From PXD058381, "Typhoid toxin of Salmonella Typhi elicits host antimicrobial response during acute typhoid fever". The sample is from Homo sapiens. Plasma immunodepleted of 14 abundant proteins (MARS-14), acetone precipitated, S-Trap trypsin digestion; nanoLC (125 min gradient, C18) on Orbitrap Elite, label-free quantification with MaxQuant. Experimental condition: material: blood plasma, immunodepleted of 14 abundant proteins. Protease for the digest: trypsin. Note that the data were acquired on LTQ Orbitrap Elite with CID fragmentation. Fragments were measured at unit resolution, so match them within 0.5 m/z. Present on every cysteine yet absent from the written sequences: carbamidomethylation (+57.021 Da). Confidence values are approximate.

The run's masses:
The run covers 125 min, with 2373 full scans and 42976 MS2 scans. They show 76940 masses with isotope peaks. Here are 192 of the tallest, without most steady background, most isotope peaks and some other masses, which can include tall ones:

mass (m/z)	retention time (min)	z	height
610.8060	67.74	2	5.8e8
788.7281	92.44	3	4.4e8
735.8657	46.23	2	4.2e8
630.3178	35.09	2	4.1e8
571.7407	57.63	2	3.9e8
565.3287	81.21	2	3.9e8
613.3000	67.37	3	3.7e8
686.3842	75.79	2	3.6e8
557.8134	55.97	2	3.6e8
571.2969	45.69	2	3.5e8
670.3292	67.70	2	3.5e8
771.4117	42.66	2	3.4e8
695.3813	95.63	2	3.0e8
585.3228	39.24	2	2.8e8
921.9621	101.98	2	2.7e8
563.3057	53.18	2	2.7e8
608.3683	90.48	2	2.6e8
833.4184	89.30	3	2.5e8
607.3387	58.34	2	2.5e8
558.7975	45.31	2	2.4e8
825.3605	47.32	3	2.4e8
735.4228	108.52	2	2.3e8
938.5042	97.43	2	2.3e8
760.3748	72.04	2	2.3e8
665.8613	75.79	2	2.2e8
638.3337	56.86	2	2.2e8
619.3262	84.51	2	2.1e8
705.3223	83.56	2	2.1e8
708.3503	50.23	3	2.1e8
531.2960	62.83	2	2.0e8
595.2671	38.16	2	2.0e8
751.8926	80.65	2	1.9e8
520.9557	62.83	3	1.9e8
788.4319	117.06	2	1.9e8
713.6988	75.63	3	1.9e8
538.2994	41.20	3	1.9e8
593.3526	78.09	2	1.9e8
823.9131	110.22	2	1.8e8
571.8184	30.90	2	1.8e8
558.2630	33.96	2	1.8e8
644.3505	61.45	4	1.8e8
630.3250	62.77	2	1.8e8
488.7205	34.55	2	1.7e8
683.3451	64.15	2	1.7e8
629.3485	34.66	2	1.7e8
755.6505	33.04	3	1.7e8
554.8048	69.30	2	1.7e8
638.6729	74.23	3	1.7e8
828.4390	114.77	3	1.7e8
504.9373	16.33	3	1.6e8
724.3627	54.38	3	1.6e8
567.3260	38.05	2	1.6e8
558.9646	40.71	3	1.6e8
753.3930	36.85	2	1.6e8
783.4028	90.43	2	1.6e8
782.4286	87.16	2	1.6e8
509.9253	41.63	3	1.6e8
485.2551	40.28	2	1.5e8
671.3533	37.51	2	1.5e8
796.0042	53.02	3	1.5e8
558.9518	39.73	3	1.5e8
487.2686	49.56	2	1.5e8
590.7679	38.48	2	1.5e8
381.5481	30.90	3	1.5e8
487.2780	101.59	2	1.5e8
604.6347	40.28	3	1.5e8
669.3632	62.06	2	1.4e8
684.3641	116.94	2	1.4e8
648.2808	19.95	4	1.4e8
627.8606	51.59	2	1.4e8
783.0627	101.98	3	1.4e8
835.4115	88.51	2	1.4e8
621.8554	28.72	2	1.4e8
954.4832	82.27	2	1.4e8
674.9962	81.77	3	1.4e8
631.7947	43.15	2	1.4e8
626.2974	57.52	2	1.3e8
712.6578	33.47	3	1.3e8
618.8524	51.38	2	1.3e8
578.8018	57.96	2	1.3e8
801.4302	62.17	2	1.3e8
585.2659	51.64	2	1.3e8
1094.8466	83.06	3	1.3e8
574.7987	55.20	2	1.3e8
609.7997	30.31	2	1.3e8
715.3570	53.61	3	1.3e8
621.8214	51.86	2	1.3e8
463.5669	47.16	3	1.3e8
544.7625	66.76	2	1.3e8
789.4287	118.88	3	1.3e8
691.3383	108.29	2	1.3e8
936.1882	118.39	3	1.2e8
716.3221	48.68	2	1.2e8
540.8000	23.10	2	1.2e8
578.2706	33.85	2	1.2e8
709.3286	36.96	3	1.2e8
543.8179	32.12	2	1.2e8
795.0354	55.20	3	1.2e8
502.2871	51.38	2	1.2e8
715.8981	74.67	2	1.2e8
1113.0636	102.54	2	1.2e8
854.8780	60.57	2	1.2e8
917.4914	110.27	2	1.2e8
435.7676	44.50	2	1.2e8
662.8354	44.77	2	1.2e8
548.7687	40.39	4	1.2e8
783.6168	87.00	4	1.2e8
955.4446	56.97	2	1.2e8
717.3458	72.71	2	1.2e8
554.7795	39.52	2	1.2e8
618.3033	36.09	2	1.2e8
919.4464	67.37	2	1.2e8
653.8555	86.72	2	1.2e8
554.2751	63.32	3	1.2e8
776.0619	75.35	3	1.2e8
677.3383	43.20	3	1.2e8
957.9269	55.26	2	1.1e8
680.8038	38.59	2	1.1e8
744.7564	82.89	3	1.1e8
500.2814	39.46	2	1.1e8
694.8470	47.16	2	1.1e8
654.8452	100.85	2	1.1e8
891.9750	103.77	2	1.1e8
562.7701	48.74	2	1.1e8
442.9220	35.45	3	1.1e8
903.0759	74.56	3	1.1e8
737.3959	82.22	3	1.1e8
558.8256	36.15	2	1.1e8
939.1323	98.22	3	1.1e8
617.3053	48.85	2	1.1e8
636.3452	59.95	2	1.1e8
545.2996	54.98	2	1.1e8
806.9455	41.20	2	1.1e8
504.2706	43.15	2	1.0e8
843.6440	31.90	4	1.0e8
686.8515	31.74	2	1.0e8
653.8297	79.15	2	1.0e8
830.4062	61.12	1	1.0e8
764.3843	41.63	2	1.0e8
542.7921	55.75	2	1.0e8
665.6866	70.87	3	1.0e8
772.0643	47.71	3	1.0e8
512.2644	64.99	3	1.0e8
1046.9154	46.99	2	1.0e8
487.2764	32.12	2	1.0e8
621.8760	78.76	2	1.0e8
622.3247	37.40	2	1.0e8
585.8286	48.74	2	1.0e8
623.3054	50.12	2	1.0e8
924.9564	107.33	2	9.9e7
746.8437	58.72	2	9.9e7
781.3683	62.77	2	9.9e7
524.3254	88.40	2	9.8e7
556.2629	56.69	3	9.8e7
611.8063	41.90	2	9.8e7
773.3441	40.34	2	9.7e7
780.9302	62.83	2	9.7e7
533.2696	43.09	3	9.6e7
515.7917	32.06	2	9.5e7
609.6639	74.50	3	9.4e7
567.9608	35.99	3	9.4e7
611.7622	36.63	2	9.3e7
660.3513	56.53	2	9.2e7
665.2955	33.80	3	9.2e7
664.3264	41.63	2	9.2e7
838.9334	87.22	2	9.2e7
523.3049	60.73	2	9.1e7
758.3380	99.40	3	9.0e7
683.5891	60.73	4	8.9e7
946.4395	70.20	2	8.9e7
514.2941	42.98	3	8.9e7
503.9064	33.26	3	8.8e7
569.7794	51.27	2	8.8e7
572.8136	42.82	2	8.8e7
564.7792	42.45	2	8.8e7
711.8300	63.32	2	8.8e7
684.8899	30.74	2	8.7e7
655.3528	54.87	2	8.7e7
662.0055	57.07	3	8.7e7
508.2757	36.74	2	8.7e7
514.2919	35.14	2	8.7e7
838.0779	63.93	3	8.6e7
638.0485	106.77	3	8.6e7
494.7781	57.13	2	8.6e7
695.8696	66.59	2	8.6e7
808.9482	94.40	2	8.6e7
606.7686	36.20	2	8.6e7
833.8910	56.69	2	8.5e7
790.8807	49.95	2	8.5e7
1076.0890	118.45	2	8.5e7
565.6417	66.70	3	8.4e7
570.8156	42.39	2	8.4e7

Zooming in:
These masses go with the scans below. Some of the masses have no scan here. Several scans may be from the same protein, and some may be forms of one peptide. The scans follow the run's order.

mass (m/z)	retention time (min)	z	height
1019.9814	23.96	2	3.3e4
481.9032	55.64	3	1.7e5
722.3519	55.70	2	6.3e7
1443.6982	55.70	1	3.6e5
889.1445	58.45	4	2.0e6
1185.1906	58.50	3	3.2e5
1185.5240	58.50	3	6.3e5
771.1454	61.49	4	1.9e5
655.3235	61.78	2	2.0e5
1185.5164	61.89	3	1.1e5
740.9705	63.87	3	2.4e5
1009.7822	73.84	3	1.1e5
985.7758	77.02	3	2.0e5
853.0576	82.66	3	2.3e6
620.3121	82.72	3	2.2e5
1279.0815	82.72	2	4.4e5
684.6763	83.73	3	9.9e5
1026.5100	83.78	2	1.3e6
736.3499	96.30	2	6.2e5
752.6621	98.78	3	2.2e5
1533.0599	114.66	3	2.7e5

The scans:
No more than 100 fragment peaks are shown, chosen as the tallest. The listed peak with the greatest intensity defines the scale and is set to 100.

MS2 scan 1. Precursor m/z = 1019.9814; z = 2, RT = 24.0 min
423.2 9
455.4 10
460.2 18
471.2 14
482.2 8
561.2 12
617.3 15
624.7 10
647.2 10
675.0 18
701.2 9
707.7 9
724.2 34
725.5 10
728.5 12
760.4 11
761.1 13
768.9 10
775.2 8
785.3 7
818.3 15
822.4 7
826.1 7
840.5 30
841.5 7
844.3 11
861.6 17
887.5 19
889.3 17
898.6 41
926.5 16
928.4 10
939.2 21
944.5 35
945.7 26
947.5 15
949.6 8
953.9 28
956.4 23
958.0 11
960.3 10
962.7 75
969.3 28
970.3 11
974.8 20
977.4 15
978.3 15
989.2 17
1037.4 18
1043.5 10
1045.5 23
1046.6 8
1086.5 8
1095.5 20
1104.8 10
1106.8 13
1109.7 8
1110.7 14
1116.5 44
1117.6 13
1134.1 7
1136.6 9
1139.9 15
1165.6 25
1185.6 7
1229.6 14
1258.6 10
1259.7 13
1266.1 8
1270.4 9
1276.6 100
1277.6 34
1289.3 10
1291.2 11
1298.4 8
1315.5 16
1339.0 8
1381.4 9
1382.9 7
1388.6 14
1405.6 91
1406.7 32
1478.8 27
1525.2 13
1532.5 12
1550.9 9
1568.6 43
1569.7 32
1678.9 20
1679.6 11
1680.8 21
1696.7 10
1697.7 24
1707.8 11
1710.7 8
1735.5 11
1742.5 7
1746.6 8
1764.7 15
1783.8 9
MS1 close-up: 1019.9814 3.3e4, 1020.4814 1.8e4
Rank 1: DKVQYECATGYYTAGGKK
Assignment confidence: 99%
Next best: none close
Source protein: Coagulation factor XIII B chain (F13B, P05160)
Fragment annotation: 460.2 = y5; 561.2 = y6; 724.2 = y7; 887.5 = y8; 944.5 = y9; 1045.5 = y10; 1116.5 = y11; 1276.6 = y12; 1405.6 = y13; 1568.6 = y14; 785.3 = y14^2; 1696.7 = y15; 898.6 = y16^2; 962.7 = y17^2; 471.2 = b4; 1095.5 = b9; 1315.5 = b11; 1707.8 = b15; 1764.7 = b16; 1258.6 = y12-H2O; 617.3 = b5-NH3; 977.4 = b8-NH3; 1298.4 = b11-NH3; 1746.6 = b16-H2O; 1046.6 = y10 iso1; 1117.6 = y11 iso1; 1277.6 = y12 iso1; 1406.7 = y13 iso1; 1569.7 = y14 iso1

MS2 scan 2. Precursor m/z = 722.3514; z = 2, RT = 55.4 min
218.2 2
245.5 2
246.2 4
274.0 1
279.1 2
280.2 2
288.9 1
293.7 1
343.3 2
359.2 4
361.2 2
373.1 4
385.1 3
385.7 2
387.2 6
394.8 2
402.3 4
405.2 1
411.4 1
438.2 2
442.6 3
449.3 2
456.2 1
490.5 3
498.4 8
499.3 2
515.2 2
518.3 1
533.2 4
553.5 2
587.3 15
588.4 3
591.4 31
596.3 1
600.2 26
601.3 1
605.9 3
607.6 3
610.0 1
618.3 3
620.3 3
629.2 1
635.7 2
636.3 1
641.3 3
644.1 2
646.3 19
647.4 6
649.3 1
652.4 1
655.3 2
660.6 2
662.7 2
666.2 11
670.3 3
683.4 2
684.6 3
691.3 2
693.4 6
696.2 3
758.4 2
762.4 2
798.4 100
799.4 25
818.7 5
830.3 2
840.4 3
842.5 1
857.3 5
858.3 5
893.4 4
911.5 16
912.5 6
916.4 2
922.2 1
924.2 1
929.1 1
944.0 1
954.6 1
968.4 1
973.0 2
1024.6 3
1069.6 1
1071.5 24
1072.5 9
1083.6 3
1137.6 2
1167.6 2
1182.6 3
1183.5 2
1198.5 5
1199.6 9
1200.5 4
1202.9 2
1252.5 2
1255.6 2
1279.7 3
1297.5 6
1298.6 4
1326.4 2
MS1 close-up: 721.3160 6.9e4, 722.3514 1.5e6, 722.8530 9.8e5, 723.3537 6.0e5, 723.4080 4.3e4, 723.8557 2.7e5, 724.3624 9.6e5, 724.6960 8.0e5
Rank 1: LMQCLPNPEDVK
Assignment confidence: 99%
Next best: none close
Source protein: C4b-binding protein alpha chain (C4BPA, P04003)
Fragment annotation: 246.2 = y2; 587.3 = y5; 798.4 = y7; 911.5 = y8; 1071.5 = y9; 1199.6 = y10; 600.2 = y10^2; 666.2 = y11^2; 373.1 = b3; 533.2 = b4; 646.3 = b5; 857.3 = b7; 1083.6 = b9; 1198.5 = b10; 1297.5 = b11; 893.4 = y8-H2O; 1182.6 = y10-NH3; 591.4 = y10-H2O^2; 840.4 = b7-NH3; 1279.7 = b11-H2O; 618.3 = a5; 588.4 = y5 iso1; 647.4 = b5 iso1; 799.4 = y7 iso1; 912.5 = y8 iso1; 1072.5 = y9 iso1; 1183.5 = y10-NH3 iso1; 1200.5 = y10 iso1; 1298.6 = b11 iso1

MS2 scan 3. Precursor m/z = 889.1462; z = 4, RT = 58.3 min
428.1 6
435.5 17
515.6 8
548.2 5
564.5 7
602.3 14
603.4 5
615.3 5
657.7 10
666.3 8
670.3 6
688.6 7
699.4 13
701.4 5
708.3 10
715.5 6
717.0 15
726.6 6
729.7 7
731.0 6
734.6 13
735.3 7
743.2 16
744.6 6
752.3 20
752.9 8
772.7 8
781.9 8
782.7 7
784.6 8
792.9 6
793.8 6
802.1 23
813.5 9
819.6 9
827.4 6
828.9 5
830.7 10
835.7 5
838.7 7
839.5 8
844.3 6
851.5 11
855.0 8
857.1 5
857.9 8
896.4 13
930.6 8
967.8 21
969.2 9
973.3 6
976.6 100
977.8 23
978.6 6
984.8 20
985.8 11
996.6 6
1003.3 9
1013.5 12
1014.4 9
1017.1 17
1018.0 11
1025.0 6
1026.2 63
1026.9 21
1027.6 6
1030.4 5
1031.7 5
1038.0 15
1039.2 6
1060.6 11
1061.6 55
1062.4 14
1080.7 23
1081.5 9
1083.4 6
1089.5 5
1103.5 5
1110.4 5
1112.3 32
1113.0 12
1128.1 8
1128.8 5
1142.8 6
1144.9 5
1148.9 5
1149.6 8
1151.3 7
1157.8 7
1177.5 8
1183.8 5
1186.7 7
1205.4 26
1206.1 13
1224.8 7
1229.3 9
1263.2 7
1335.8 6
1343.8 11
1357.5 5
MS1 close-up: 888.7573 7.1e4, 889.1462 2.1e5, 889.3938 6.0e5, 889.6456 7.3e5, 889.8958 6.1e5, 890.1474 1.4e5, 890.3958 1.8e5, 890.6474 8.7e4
Rank 1: QCRPNGMWDGETAVCDNGAGHCPNPGISLGAVR
Assignment confidence: 99%
Next best: none close
Source protein: Complement C2 (C2, P06681)
Fragment annotation: 602.3 = y6; 715.5 = y7; 435.5 = y9^2; 1080.7 = y11; 781.9 = y16^2; 896.4 = y18^2; 976.6 = y19^2; 1026.2 = y20^2; 1061.6 = y21^2; 1112.3 = y22^2; 1205.4 = y24^2; 844.3 = b7; 1030.4 = b8; 666.3 = b11^2; 717.0 = b12^2; 752.3 = b13^2; 802.1 = b14^2; 996.6 = b17^2; 1025.0 = b18^2; 1060.6 = b19^2; 851.5 = y9-H2O; 428.1 = b3-NH3; 827.4 = b7-NH3; 603.4 = y6 iso1; 1081.5 = y11 iso1

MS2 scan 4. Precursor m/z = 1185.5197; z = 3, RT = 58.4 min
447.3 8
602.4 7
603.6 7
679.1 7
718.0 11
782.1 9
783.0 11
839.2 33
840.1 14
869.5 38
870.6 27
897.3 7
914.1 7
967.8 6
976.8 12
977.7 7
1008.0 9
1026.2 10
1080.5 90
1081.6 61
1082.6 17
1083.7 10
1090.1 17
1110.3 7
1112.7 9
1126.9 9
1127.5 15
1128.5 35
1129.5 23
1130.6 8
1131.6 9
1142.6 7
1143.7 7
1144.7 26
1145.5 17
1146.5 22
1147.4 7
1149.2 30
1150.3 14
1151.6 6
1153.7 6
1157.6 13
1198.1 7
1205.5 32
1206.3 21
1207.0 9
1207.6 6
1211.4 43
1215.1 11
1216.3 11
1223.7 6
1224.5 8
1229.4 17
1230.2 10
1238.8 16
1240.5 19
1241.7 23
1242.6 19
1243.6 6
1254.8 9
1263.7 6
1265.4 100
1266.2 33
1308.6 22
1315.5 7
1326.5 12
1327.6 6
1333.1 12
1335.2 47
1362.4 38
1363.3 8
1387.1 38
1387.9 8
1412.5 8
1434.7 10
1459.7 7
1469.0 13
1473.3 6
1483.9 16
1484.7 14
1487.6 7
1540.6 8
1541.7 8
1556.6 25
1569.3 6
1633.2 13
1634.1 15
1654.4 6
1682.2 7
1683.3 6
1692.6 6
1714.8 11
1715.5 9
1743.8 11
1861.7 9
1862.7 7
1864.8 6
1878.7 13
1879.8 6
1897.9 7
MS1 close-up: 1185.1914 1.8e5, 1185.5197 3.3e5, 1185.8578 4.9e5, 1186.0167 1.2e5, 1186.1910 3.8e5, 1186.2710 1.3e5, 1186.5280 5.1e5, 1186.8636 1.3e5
Rank 1: QCRPNGMWDGETAVCDN[Deamidated]GAGHCPNPGISLGAVR
Assignment confidence: 25%
Next best: QCRPN[Deamidated]GMWDGETAVCDNGAGHCPNPGISLGAVR (prob. 10%)
Source protein: Complement C2 (C2, P06681), if the peptide is right
Fragment annotation for the leading candidate: 602.4 = y6; 869.5 = y9; 1080.5 = y11; 1240.5 = y12; 1434.7 = y14; 718.0 = y14^2; 782.1 = y16^2; 839.2 = y17^2; 976.8 = y19^2; 1112.7 = y22^2; 1205.5 = y24^2; 1634.1 = y31^2; 1223.7 = y12-NH3; 1487.6 = y15-H2O; 1128.5 = b9-NH3; 1149.2 = b21-H2O^2; 1127.5 = b9-H2O or b32^3; 870.6 = y9 iso1; 1081.6 = y11 iso1; 1129.5 = b9-NH3 iso1

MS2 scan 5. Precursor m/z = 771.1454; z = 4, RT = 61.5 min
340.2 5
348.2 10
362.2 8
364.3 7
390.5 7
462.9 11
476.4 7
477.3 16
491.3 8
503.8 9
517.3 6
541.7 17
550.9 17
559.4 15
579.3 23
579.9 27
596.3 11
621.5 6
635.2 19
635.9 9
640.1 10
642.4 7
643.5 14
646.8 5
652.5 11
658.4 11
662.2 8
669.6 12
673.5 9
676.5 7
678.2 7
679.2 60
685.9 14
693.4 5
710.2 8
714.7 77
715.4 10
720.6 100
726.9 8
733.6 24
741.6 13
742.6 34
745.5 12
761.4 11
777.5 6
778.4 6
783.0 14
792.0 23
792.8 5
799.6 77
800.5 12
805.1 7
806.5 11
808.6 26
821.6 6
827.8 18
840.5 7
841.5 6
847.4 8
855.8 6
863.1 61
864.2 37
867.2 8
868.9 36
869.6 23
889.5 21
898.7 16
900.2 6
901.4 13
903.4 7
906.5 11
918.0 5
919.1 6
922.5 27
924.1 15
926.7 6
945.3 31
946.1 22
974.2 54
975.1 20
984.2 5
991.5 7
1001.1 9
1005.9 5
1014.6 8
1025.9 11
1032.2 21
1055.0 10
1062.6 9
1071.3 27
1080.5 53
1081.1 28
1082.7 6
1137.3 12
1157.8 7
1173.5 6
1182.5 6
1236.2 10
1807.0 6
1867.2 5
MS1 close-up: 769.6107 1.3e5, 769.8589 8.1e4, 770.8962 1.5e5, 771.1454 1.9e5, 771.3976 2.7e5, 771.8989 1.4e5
Rank 1: IHILPSM[Oxidation]NPDGYEVAAAQGPNKPGYLVGR isolated at M+1
Assignment confidence: 65%
Next best: IHILPSM[Oxidation]NPDGYEVAAAQ[Deamidated]GPNKPGYLVGR (prob. 20%)
Source protein: Carboxypeptidase N catalytic chain (CPN1, P15169)
Fragment annotation for the leading candidate: 761.4 = y7; 889.5 = y8; 550.9 = y10^2; 1157.8 = y11; 579.3 = y11^2; 679.2 = y13^2; 714.7 = y14^2; 799.6 = y16^2; 945.3 = y18^2; 974.2 = y19^2; 1080.5 = y21^2; 720.6 = y21^3; 1137.3 = y22^2; 868.9 = y25^3; 906.5 = y26^3; 364.3 = b3; 477.3 = b4; 808.6 = b7; 922.5 = b8; 596.3 = b11^2; 742.6 = b13^2; 792.0 = b14^2; 827.8 = b15^2; 863.1 = b16^2; 898.7 = b17^2; 806.5 = b23^3; 1082.7 = y10-H2O; 1173.5 = b11-H2O; 783.0 = b14-H2O^2; 643.5 = b6-H2O or y12^2

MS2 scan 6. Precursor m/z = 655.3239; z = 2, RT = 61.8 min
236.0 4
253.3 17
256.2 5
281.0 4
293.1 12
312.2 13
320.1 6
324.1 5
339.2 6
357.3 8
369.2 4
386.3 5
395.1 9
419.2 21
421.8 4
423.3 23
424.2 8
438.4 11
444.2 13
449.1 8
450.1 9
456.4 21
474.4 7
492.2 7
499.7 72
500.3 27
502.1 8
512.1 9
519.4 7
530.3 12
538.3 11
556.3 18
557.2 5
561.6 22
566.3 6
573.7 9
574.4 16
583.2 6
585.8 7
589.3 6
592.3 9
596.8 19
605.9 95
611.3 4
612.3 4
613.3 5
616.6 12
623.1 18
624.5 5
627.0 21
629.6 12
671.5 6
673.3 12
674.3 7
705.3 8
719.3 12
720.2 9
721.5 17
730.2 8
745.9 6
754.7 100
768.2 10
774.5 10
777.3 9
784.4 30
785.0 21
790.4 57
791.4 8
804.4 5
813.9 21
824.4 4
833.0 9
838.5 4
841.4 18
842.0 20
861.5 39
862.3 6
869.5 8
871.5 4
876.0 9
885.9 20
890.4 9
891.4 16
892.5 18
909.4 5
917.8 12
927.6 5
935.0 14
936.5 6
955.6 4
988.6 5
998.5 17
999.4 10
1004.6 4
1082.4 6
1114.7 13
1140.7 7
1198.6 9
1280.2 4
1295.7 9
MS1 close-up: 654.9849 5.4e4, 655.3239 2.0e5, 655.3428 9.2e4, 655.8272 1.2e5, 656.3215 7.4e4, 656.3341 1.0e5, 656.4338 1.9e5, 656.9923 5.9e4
Rank 1: VPDHAAYHPFR
Assignment confidence: 99%
Next best: none close
Source protein: Inter-alpha-trypsin inhibitor heavy chain H4 (ITIH4, Q14624)
Fragment annotation: 419.2 = y3; 556.3 = y4; 719.3 = y5; 790.4 = y6; 861.5 = y7; 998.5 = y8; 499.7 = y8^2; 605.9 = y10^2; 312.2 = b3; 449.1 = b4; 891.4 = b8; 988.6 = b9; 538.3 = y4-H2O; 791.4 = y6 iso1; 862.3 = y7 iso1; 999.4 = y8 iso1

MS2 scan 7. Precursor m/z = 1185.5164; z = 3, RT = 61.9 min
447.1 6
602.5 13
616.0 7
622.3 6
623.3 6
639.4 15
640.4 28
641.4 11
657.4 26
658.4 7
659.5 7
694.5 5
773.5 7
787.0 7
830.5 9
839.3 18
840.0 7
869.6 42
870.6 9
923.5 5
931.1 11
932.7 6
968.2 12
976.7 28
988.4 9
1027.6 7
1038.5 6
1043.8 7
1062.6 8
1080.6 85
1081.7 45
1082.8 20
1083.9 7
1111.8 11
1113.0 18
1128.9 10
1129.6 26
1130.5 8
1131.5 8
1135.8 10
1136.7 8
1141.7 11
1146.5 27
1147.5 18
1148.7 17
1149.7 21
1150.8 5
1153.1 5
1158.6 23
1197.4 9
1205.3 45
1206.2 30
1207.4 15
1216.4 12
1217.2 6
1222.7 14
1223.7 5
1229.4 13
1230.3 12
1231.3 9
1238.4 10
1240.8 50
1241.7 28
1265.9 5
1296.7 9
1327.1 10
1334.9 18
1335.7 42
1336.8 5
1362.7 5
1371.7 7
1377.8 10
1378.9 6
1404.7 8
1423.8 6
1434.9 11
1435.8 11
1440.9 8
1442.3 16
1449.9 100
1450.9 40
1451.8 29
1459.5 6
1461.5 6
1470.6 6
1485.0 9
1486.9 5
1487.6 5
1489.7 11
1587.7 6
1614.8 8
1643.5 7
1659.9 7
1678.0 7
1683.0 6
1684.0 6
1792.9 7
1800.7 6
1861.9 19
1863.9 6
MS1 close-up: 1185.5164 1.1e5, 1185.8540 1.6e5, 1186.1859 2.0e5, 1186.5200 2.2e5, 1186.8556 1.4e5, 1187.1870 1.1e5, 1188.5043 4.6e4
Relative to scan 3, this peptide measures about 0.97 Da heavier. Shared peaks include that scan's y6, y11, y19^2 and y24^2.
Rank 1: QCRPN[Deamidated]GMWDGETAVCDNGAGHCPNPGISLGAVR
Assignment confidence: 85%
Next best: none close
Source protein: Complement C2 (C2, P06681)
Fragment annotation: 602.5 = y6; 869.6 = y9; 1080.6 = y11; 1240.8 = y12; 1377.8 = y13; 1434.9 = y14; 839.3 = y17^2; 976.7 = y19^2; 1205.3 = y24^2; 1449.9 = y28^2; 657.4 = b5; 1146.5 = b9; 1238.4 = b22^2; 1222.7 = y12-H2O; 1659.9 = y17-NH3; 639.4 = b5-H2O; 640.4 = b5-NH3; 1129.6 = b9-NH3; 1487.6 = b13-NH3; 931.1 = b16-H2O^2; 641.4 = b5-NH3 iso1; 658.4 = b5 iso1; 870.6 = y9 iso1; 1081.7 = y11 iso1; 1130.5 = b9-NH3 iso1; 1147.5 = b9 iso1; 1241.7 = y12 iso1; 1378.9 = y13 iso1; 1435.8 = y14 iso1

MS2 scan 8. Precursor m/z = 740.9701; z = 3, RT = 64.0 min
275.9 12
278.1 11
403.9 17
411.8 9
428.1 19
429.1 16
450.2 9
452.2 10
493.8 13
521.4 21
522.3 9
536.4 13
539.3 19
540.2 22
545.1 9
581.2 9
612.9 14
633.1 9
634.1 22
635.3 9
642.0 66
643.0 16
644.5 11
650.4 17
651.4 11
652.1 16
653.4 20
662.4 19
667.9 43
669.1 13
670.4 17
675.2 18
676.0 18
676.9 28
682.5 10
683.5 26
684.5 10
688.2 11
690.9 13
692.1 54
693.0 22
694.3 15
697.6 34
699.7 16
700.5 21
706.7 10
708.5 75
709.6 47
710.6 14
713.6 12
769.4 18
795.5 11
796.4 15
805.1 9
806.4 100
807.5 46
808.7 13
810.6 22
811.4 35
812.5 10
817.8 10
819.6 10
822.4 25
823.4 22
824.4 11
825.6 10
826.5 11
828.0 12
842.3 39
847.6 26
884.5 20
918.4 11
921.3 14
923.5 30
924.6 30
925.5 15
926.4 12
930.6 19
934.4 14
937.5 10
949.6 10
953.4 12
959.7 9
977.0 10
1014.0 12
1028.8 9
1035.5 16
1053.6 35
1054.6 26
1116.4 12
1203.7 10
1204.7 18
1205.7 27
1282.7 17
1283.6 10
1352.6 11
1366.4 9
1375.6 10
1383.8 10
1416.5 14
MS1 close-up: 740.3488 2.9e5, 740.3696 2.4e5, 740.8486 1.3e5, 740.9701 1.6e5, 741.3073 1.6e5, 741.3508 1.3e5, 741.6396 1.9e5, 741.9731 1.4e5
Rank 1: YNDEGGGEQDTEAYDMSALR
Assignment confidence: 90%
Next best: none close
Source protein: Cadherin-22 (CDH22, Q9UJ99)
Fragment annotation: 692.1 = y6; 278.1 = b2; 1366.4 = b13; 683.5 = b13^2; 676.0 = b7-NH3; 805.1 = b8-NH3; 428.1 = y4-H2O or y7^2

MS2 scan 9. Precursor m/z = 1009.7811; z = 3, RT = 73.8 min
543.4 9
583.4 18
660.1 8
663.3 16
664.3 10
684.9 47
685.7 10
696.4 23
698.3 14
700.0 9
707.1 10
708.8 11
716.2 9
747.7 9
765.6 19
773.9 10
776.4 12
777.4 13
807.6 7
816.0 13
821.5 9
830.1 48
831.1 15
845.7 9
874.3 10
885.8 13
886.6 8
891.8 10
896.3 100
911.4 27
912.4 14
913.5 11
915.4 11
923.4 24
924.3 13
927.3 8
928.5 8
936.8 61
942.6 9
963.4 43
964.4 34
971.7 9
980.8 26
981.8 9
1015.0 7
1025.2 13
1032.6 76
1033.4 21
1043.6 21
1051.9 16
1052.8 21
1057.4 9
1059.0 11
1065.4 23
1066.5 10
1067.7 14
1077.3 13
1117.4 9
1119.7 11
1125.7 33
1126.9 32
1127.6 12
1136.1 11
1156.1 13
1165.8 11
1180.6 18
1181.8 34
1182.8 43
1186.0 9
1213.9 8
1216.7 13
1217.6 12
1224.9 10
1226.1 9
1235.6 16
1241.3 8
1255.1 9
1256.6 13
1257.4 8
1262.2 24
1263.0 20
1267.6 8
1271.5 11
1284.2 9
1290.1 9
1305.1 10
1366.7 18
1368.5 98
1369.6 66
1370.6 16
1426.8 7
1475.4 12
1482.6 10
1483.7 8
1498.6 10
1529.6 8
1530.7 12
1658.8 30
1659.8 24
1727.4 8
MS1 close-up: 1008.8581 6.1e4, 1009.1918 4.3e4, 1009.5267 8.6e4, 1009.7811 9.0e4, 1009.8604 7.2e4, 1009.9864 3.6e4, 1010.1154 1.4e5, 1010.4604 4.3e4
Rank 1: CEQGKWSSPPVCLEPCTVNVDYMNR isolated at M+1
Assignment confidence: 98%
Next best: none close
Source protein: Coagulation factor XIII B chain (F13B, P05160)
Fragment annotation: 583.4 = y4; 698.3 = y5; 911.4 = y7; 1271.5 = y10; 1368.5 = y11; 684.9 = y11^2; 1032.6 = y17^2; 1119.7 = y19^2; 1305.1 = y22^2; 963.4 = b8; 1256.6 = b11; 708.8 = b12^2; 1529.6 = b13; 765.6 = b13^2; 1658.8 = b14; 830.1 = b14^2; 1426.8 = b24^2; 912.4 = y7 iso1; 1659.8 = b14 iso1

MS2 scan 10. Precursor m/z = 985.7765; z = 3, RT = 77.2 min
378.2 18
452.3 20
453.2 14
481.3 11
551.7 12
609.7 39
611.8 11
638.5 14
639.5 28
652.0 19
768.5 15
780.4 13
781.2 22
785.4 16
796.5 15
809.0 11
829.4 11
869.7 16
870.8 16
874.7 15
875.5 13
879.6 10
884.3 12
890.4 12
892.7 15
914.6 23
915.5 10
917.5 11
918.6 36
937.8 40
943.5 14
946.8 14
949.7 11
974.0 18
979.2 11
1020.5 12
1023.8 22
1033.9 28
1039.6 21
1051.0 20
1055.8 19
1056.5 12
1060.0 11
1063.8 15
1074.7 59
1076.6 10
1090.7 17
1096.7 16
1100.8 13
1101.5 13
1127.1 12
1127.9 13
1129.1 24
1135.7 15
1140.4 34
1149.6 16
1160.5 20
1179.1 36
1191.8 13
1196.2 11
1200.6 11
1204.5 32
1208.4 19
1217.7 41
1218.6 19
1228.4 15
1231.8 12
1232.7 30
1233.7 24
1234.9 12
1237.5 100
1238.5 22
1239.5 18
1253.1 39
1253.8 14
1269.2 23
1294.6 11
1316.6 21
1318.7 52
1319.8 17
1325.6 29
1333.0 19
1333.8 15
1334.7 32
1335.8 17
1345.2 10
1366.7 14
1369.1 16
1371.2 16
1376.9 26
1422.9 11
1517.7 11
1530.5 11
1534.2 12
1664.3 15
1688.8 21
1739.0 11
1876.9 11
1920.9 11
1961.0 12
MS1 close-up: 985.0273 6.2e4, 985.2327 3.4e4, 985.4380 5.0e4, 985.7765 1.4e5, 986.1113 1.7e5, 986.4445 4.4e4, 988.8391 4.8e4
Rank 1: unknown

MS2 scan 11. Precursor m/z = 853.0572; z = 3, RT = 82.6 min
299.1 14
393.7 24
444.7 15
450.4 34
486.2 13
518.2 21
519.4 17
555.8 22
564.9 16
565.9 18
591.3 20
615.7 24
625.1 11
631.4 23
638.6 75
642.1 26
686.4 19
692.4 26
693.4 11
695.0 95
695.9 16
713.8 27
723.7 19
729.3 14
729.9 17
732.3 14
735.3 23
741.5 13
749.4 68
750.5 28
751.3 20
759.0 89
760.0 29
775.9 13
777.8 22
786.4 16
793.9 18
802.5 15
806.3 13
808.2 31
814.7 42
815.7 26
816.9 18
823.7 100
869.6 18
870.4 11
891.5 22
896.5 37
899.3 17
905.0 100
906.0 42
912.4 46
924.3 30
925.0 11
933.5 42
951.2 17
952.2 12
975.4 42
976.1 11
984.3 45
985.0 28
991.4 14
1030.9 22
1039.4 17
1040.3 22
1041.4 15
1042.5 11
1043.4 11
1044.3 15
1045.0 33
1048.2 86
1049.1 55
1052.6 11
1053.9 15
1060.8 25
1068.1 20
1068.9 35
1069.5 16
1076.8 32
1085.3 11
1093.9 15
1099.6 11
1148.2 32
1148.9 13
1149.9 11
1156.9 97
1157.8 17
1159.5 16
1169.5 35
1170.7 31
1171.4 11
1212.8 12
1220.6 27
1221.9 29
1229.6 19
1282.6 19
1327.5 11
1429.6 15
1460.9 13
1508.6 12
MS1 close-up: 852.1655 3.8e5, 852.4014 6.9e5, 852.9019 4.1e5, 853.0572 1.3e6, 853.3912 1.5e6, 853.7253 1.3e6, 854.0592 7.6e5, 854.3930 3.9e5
Rank 1: QRAACAQLNDFLQEYGTQGCQV
Assignment confidence: 99%
Next best: none close
Source protein: Complement C4-B (C4B, P0C0L5) (or a close relative)
Fragment annotation: 591.3 = y5; 692.4 = y6; 749.4 = y7; 912.4 = y8; 1169.5 = y10; 1282.6 = y11; 1429.6 = y12; 786.4 = b7; 393.7 = b7^2; 899.3 = b8; 450.4 = b8^2; 564.9 = b10^2; 638.6 = b11^2; 695.0 = b12^2; 759.0 = b13^2; 823.7 = b14^2; 905.0 = b15^2; 933.5 = b16^2; 984.3 = b17^2; 1048.2 = b18^2; 1076.8 = b19^2; 1156.9 = b20^2; 1220.6 = b21^2; 732.3 = y7-NH3; 693.4 = y6 iso1; 750.5 = y7 iso1; 1170.7 = y10 iso1

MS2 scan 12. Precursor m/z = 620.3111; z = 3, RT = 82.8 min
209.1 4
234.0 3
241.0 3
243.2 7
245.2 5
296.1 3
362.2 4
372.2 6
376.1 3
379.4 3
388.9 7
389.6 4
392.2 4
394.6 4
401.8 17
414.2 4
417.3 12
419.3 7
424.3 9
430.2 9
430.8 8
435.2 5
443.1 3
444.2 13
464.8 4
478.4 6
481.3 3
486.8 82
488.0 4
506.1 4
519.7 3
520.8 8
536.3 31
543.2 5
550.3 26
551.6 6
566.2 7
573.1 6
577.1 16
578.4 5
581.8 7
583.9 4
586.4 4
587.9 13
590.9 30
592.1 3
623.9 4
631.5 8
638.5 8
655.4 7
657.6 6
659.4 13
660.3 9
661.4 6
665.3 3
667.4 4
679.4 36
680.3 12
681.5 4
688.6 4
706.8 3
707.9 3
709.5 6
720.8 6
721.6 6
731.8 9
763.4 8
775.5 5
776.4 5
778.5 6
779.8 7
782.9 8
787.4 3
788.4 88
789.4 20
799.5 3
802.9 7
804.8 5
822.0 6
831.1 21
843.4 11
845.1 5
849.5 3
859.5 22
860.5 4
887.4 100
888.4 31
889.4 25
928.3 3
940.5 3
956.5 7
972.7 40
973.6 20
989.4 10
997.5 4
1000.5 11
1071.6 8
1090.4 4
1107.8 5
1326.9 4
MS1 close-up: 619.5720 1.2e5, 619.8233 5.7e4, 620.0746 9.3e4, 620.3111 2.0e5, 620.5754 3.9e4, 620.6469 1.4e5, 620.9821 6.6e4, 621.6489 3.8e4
Rank 1: MREIEEVLT[Dehydrated]PEMLMR
Assignment confidence: 90%
Next best: none close
Source protein: Kallistatin (SERPINA4, P29622)
Fragment annotation: 419.3 = y3; 550.3 = y4; 679.4 = y5; 859.5 = y7; 430.2 = y7^2; 972.7 = y8; 486.8 = y8^2; 1071.6 = y9; 536.3 = y9^2; 577.1 = y14^3; 417.3 = b3; 659.4 = b5; 788.4 = b6; 887.4 = b7; 444.2 = b7^2; 1000.5 = b8; 590.9 = b10^2; 655.4 = b11^2; 843.4 = b14^2; 680.3 = y5 iso1; 789.4 = b6 iso1; 860.5 = y7 iso1; 888.4 = b7 iso1; 973.6 = y8 iso1

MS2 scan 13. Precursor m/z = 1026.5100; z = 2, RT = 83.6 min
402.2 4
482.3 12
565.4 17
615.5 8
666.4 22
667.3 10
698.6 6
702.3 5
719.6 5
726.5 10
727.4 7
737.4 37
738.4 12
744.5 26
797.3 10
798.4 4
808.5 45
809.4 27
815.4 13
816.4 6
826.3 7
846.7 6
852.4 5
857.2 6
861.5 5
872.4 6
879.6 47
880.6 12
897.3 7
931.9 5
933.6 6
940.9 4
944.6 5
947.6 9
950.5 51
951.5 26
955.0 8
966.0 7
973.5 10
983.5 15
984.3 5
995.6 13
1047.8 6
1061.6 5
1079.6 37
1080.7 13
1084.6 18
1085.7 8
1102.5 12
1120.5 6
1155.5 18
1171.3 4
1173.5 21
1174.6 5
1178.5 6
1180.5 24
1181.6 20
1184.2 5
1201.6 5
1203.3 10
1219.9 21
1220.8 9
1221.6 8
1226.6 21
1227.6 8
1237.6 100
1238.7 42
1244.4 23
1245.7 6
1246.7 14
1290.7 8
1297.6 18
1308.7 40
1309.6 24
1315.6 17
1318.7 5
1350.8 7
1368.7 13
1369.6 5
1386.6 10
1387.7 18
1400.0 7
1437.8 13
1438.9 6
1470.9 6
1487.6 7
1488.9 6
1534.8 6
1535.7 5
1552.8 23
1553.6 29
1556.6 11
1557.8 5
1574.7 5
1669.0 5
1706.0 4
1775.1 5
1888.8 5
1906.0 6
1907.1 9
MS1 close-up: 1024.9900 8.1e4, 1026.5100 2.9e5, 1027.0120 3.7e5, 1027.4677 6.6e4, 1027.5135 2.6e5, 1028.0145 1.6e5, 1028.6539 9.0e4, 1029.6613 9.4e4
Rank 1: ATLDVDEAGTEAAAATSFAIK
Assignment confidence: 99%
Next best: none close
Source protein: Kallistatin (SERPINA4, P29622)
Fragment annotation: 565.4 = y5; 666.4 = y6; 737.4 = y7; 808.5 = y8; 879.6 = y9; 950.5 = y10; 1079.6 = y11; 1180.5 = y12; 1237.6 = y13; 1308.7 = y14; 1437.8 = y15; 1552.8 = y16; 826.3 = y17^2; 615.5 = b6; 744.5 = b7; 815.4 = b8; 872.4 = b9; 973.5 = b10; 1102.5 = b11; 1173.5 = b12; 1244.4 = b13; 1315.6 = b14; 1386.6 = b15; 1487.6 = b16; 1574.7 = b17; 1906.0 = b20; 861.5 = y9-H2O; 933.6 = y10-NH3; 1061.6 = y11-H2O; 1290.7 = y14-H2O; 1534.8 = y16-H2O; 482.3 = b5-H2O; 726.5 = b7-H2O; 797.3 = b8-H2O; 1084.6 = b11-H2O; 1155.5 = b12-H2O; 1226.6 = b13-H2O; 1297.6 = b14-H2O; 1368.7 = b15-H2O; 667.3 = y6 iso1; 738.4 = y7 iso1; 809.4 = y8 iso1; 816.4 = b8 iso1; 880.6 = y9 iso1; 951.5 = y10 iso1; 1080.7 = y11 iso1; 1085.7 = b11-H2O iso1; 1174.6 = b12 iso1; 1181.6 = y12 iso1; 1227.6 = b13-H2O iso1; 1238.7 = y13 iso1; 1309.6 = y14 iso1; 1438.9 = y15 iso1; 1907.1 = b20 iso1

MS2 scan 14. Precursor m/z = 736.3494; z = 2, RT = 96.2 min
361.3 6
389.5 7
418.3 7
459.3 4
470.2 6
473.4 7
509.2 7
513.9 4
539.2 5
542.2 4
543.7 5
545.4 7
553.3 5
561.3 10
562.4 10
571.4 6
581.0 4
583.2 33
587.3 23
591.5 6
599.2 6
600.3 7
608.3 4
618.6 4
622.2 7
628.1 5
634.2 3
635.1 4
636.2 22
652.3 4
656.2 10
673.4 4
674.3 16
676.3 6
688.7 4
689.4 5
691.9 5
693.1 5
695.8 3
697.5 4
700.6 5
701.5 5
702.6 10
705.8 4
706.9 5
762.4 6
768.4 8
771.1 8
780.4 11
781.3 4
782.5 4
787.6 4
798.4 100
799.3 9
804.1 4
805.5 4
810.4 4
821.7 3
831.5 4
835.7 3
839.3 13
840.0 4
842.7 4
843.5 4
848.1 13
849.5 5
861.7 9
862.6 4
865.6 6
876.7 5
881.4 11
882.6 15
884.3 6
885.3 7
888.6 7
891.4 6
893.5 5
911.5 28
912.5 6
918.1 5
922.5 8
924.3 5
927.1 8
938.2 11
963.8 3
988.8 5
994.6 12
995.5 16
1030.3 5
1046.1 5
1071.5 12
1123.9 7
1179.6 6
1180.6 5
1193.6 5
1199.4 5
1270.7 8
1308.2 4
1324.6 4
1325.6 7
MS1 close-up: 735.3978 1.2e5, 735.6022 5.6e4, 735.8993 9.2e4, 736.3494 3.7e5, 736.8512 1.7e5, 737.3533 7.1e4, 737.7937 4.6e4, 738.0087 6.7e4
Against scan 2, this peptide measures about 28.00 Da heavier. Recurring here: scan 2's y5, y7, y8 and y9. Shifted by that mass: that scan's b4 to 561.3, b5 to 674.3, b11 to 1325.6.
Rank 1: [Formyl]-LMQCLPNPEDVK
Assignment confidence: 90%
Next best: none close
Source protein: C4b-binding protein alpha chain (C4BPA, P04003)
Fragment annotation: 361.3 = y3; 587.3 = y5; 798.4 = y7; 911.5 = y8; 1071.5 = y9; 561.3 = b4; 674.3 = b5; 1325.6 = b11; 780.4 = y7-H2O; 893.5 = y8-H2O; 656.2 = b5-H2O; 799.3 = y7 iso1; 912.5 = y8 iso1

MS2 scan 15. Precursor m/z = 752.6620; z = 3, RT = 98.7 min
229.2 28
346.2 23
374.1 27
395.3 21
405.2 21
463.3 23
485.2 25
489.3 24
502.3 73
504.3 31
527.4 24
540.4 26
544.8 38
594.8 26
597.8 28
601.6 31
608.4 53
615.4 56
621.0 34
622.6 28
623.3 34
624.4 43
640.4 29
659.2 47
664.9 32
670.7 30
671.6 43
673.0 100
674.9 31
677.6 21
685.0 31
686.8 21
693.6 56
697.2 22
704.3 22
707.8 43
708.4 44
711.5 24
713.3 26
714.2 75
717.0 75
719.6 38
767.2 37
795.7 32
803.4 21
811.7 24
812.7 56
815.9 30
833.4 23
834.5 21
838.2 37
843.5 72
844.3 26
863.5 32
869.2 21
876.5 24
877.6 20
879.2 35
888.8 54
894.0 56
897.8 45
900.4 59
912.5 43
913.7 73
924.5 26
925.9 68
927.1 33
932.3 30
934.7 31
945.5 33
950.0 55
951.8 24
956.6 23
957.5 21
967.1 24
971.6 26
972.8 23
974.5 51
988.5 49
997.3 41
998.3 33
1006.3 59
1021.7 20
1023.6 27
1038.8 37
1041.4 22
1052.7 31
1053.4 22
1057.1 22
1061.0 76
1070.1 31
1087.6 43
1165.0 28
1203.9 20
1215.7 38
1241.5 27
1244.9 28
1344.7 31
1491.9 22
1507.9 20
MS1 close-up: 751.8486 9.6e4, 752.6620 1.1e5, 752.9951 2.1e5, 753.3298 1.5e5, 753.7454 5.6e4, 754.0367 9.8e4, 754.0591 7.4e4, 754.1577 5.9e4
Rank 1: no confident match

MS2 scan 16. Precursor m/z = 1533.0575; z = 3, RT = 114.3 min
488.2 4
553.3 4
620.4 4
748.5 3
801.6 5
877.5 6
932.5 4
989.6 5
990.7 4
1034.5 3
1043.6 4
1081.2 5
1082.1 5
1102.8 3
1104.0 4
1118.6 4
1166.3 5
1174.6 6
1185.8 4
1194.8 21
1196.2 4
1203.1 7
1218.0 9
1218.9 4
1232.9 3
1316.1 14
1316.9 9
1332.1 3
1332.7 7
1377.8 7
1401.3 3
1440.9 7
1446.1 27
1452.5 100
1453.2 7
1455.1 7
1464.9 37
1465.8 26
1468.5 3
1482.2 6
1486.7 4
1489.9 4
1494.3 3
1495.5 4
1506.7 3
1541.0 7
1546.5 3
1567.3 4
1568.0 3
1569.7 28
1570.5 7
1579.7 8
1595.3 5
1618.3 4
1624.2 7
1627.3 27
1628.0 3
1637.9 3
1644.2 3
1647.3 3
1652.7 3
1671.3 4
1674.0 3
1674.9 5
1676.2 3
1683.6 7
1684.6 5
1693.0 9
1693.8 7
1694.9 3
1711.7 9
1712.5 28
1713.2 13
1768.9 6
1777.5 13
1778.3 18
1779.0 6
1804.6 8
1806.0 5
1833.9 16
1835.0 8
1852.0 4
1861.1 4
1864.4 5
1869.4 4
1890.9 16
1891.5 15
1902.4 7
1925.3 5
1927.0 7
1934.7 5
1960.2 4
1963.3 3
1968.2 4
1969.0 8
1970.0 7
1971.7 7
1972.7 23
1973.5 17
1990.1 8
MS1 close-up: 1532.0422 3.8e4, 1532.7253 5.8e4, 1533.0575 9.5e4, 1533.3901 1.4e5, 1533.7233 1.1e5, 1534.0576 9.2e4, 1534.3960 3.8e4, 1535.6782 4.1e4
Rank 1: LEPGKEYLIMGLDGATYDLEGHPQ[Deamidated]YLLDSNSWIEEMPSER
Assignment confidence: 85%
Next best: none close
Source protein: Complement C4-B (C4B, P0C0L5) (or a close relative)
Fragment annotation: 748.5 = y6; 1377.8 = y11; 1464.9 = y12; 1579.7 = y13; 1693.0 = y14; 1806.0 = y15; 1969.0 = y16; 1627.3 = y28^2; 1712.5 = y30^2; 1890.9 = y33^2; 1972.7 = y34^2; 1452.5 = y38^3; 1174.6 = b10; 1852.0 = b17; 1711.7 = b31^2; 1804.6 = b32^2; 1861.1 = b33^2; 1990.1 = b35^2; 1833.9 = b17-H2O; 1465.8 = y12 iso1; 1693.8 = y14 iso1; 1835.0 = b17-H2O iso1; 1970.0 = y16 iso1

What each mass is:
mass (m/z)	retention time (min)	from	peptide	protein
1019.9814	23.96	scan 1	DKVQYECATGYYTAGGKK	F13B
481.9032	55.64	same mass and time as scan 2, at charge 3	LMQCLPNPEDVK	C4BPA
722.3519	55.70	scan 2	LMQCLPNPEDVK	C4BPA
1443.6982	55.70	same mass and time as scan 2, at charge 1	LMQCLPNPEDVK	C4BPA
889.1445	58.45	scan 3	QCRPNGMWDGETAVCDNGAGHCPNPGISLGAVR	C2
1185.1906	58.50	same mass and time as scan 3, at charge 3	QCRPNGMWDGETAVCDNGAGHCPNPGISLGAVR	C2
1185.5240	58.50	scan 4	QCRPNGMWDGETAVCDN[Deamidated]GAGHCPNPGISLGAVR (only a guess)	C2, if the peptide is right
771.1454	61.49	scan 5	IHILPSM[Oxidation]NPDGYEVAAAQGPNKPGYLVGR isolated at M+1 (uncertain)	CPN1
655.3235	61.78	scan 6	VPDHAAYHPFR	ITIH4
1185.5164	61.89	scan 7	QCRPN[Deamidated]GMWDGETAVCDNGAGHCPNPGISLGAVR	C2
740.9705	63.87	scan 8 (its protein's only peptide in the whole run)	YNDEGGGEQDTEAYDMSALR	CDH22 (rests on one peptide)
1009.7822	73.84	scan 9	CEQGKWSSPPVCLEPCTVNVDYMNR isolated at M+1	F13B
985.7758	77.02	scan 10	not assigned	-
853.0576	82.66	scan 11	QRAACAQLNDFLQEYGTQGCQV	C4B (or a close relative)
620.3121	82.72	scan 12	MREIEEVLT[Dehydrated]PEMLMR	SERPINA4
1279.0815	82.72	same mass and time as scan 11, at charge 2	QRAACAQLNDFLQEYGTQGCQV	C4B (or a close relative)
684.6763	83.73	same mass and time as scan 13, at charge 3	ATLDVDEAGTEAAAATSFAIK	SERPINA4
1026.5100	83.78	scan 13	ATLDVDEAGTEAAAATSFAIK	SERPINA4
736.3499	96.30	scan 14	[Formyl]-LMQCLPNPEDVK	C4BPA
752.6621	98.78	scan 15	not assigned	-
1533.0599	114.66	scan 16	LEPGKEYLIMGLDGATYDLEGHPQ[Deamidated]YLLDSNSWIEEMPSER	C4B (or a close relative)

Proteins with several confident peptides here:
- Scans 1 and 9: 2 peptides of Coagulation factor XIII B chain (F13B, P05160). These scans cover residues 174-191 and 439-463 of its 661 residues.
- Scans 11 and 16: 2 peptides of Complement C4-B (C4B, P0C0L5). These scans cover residues 1677-1716 and 1723-1744 of its 1744 residues. Each could also come from a close relative.
- Scans 12 and 13: 2 peptides of Kallistatin (SERPINA4, P29622). These scans cover residues 286-300 and 366-386 of its 427 residues.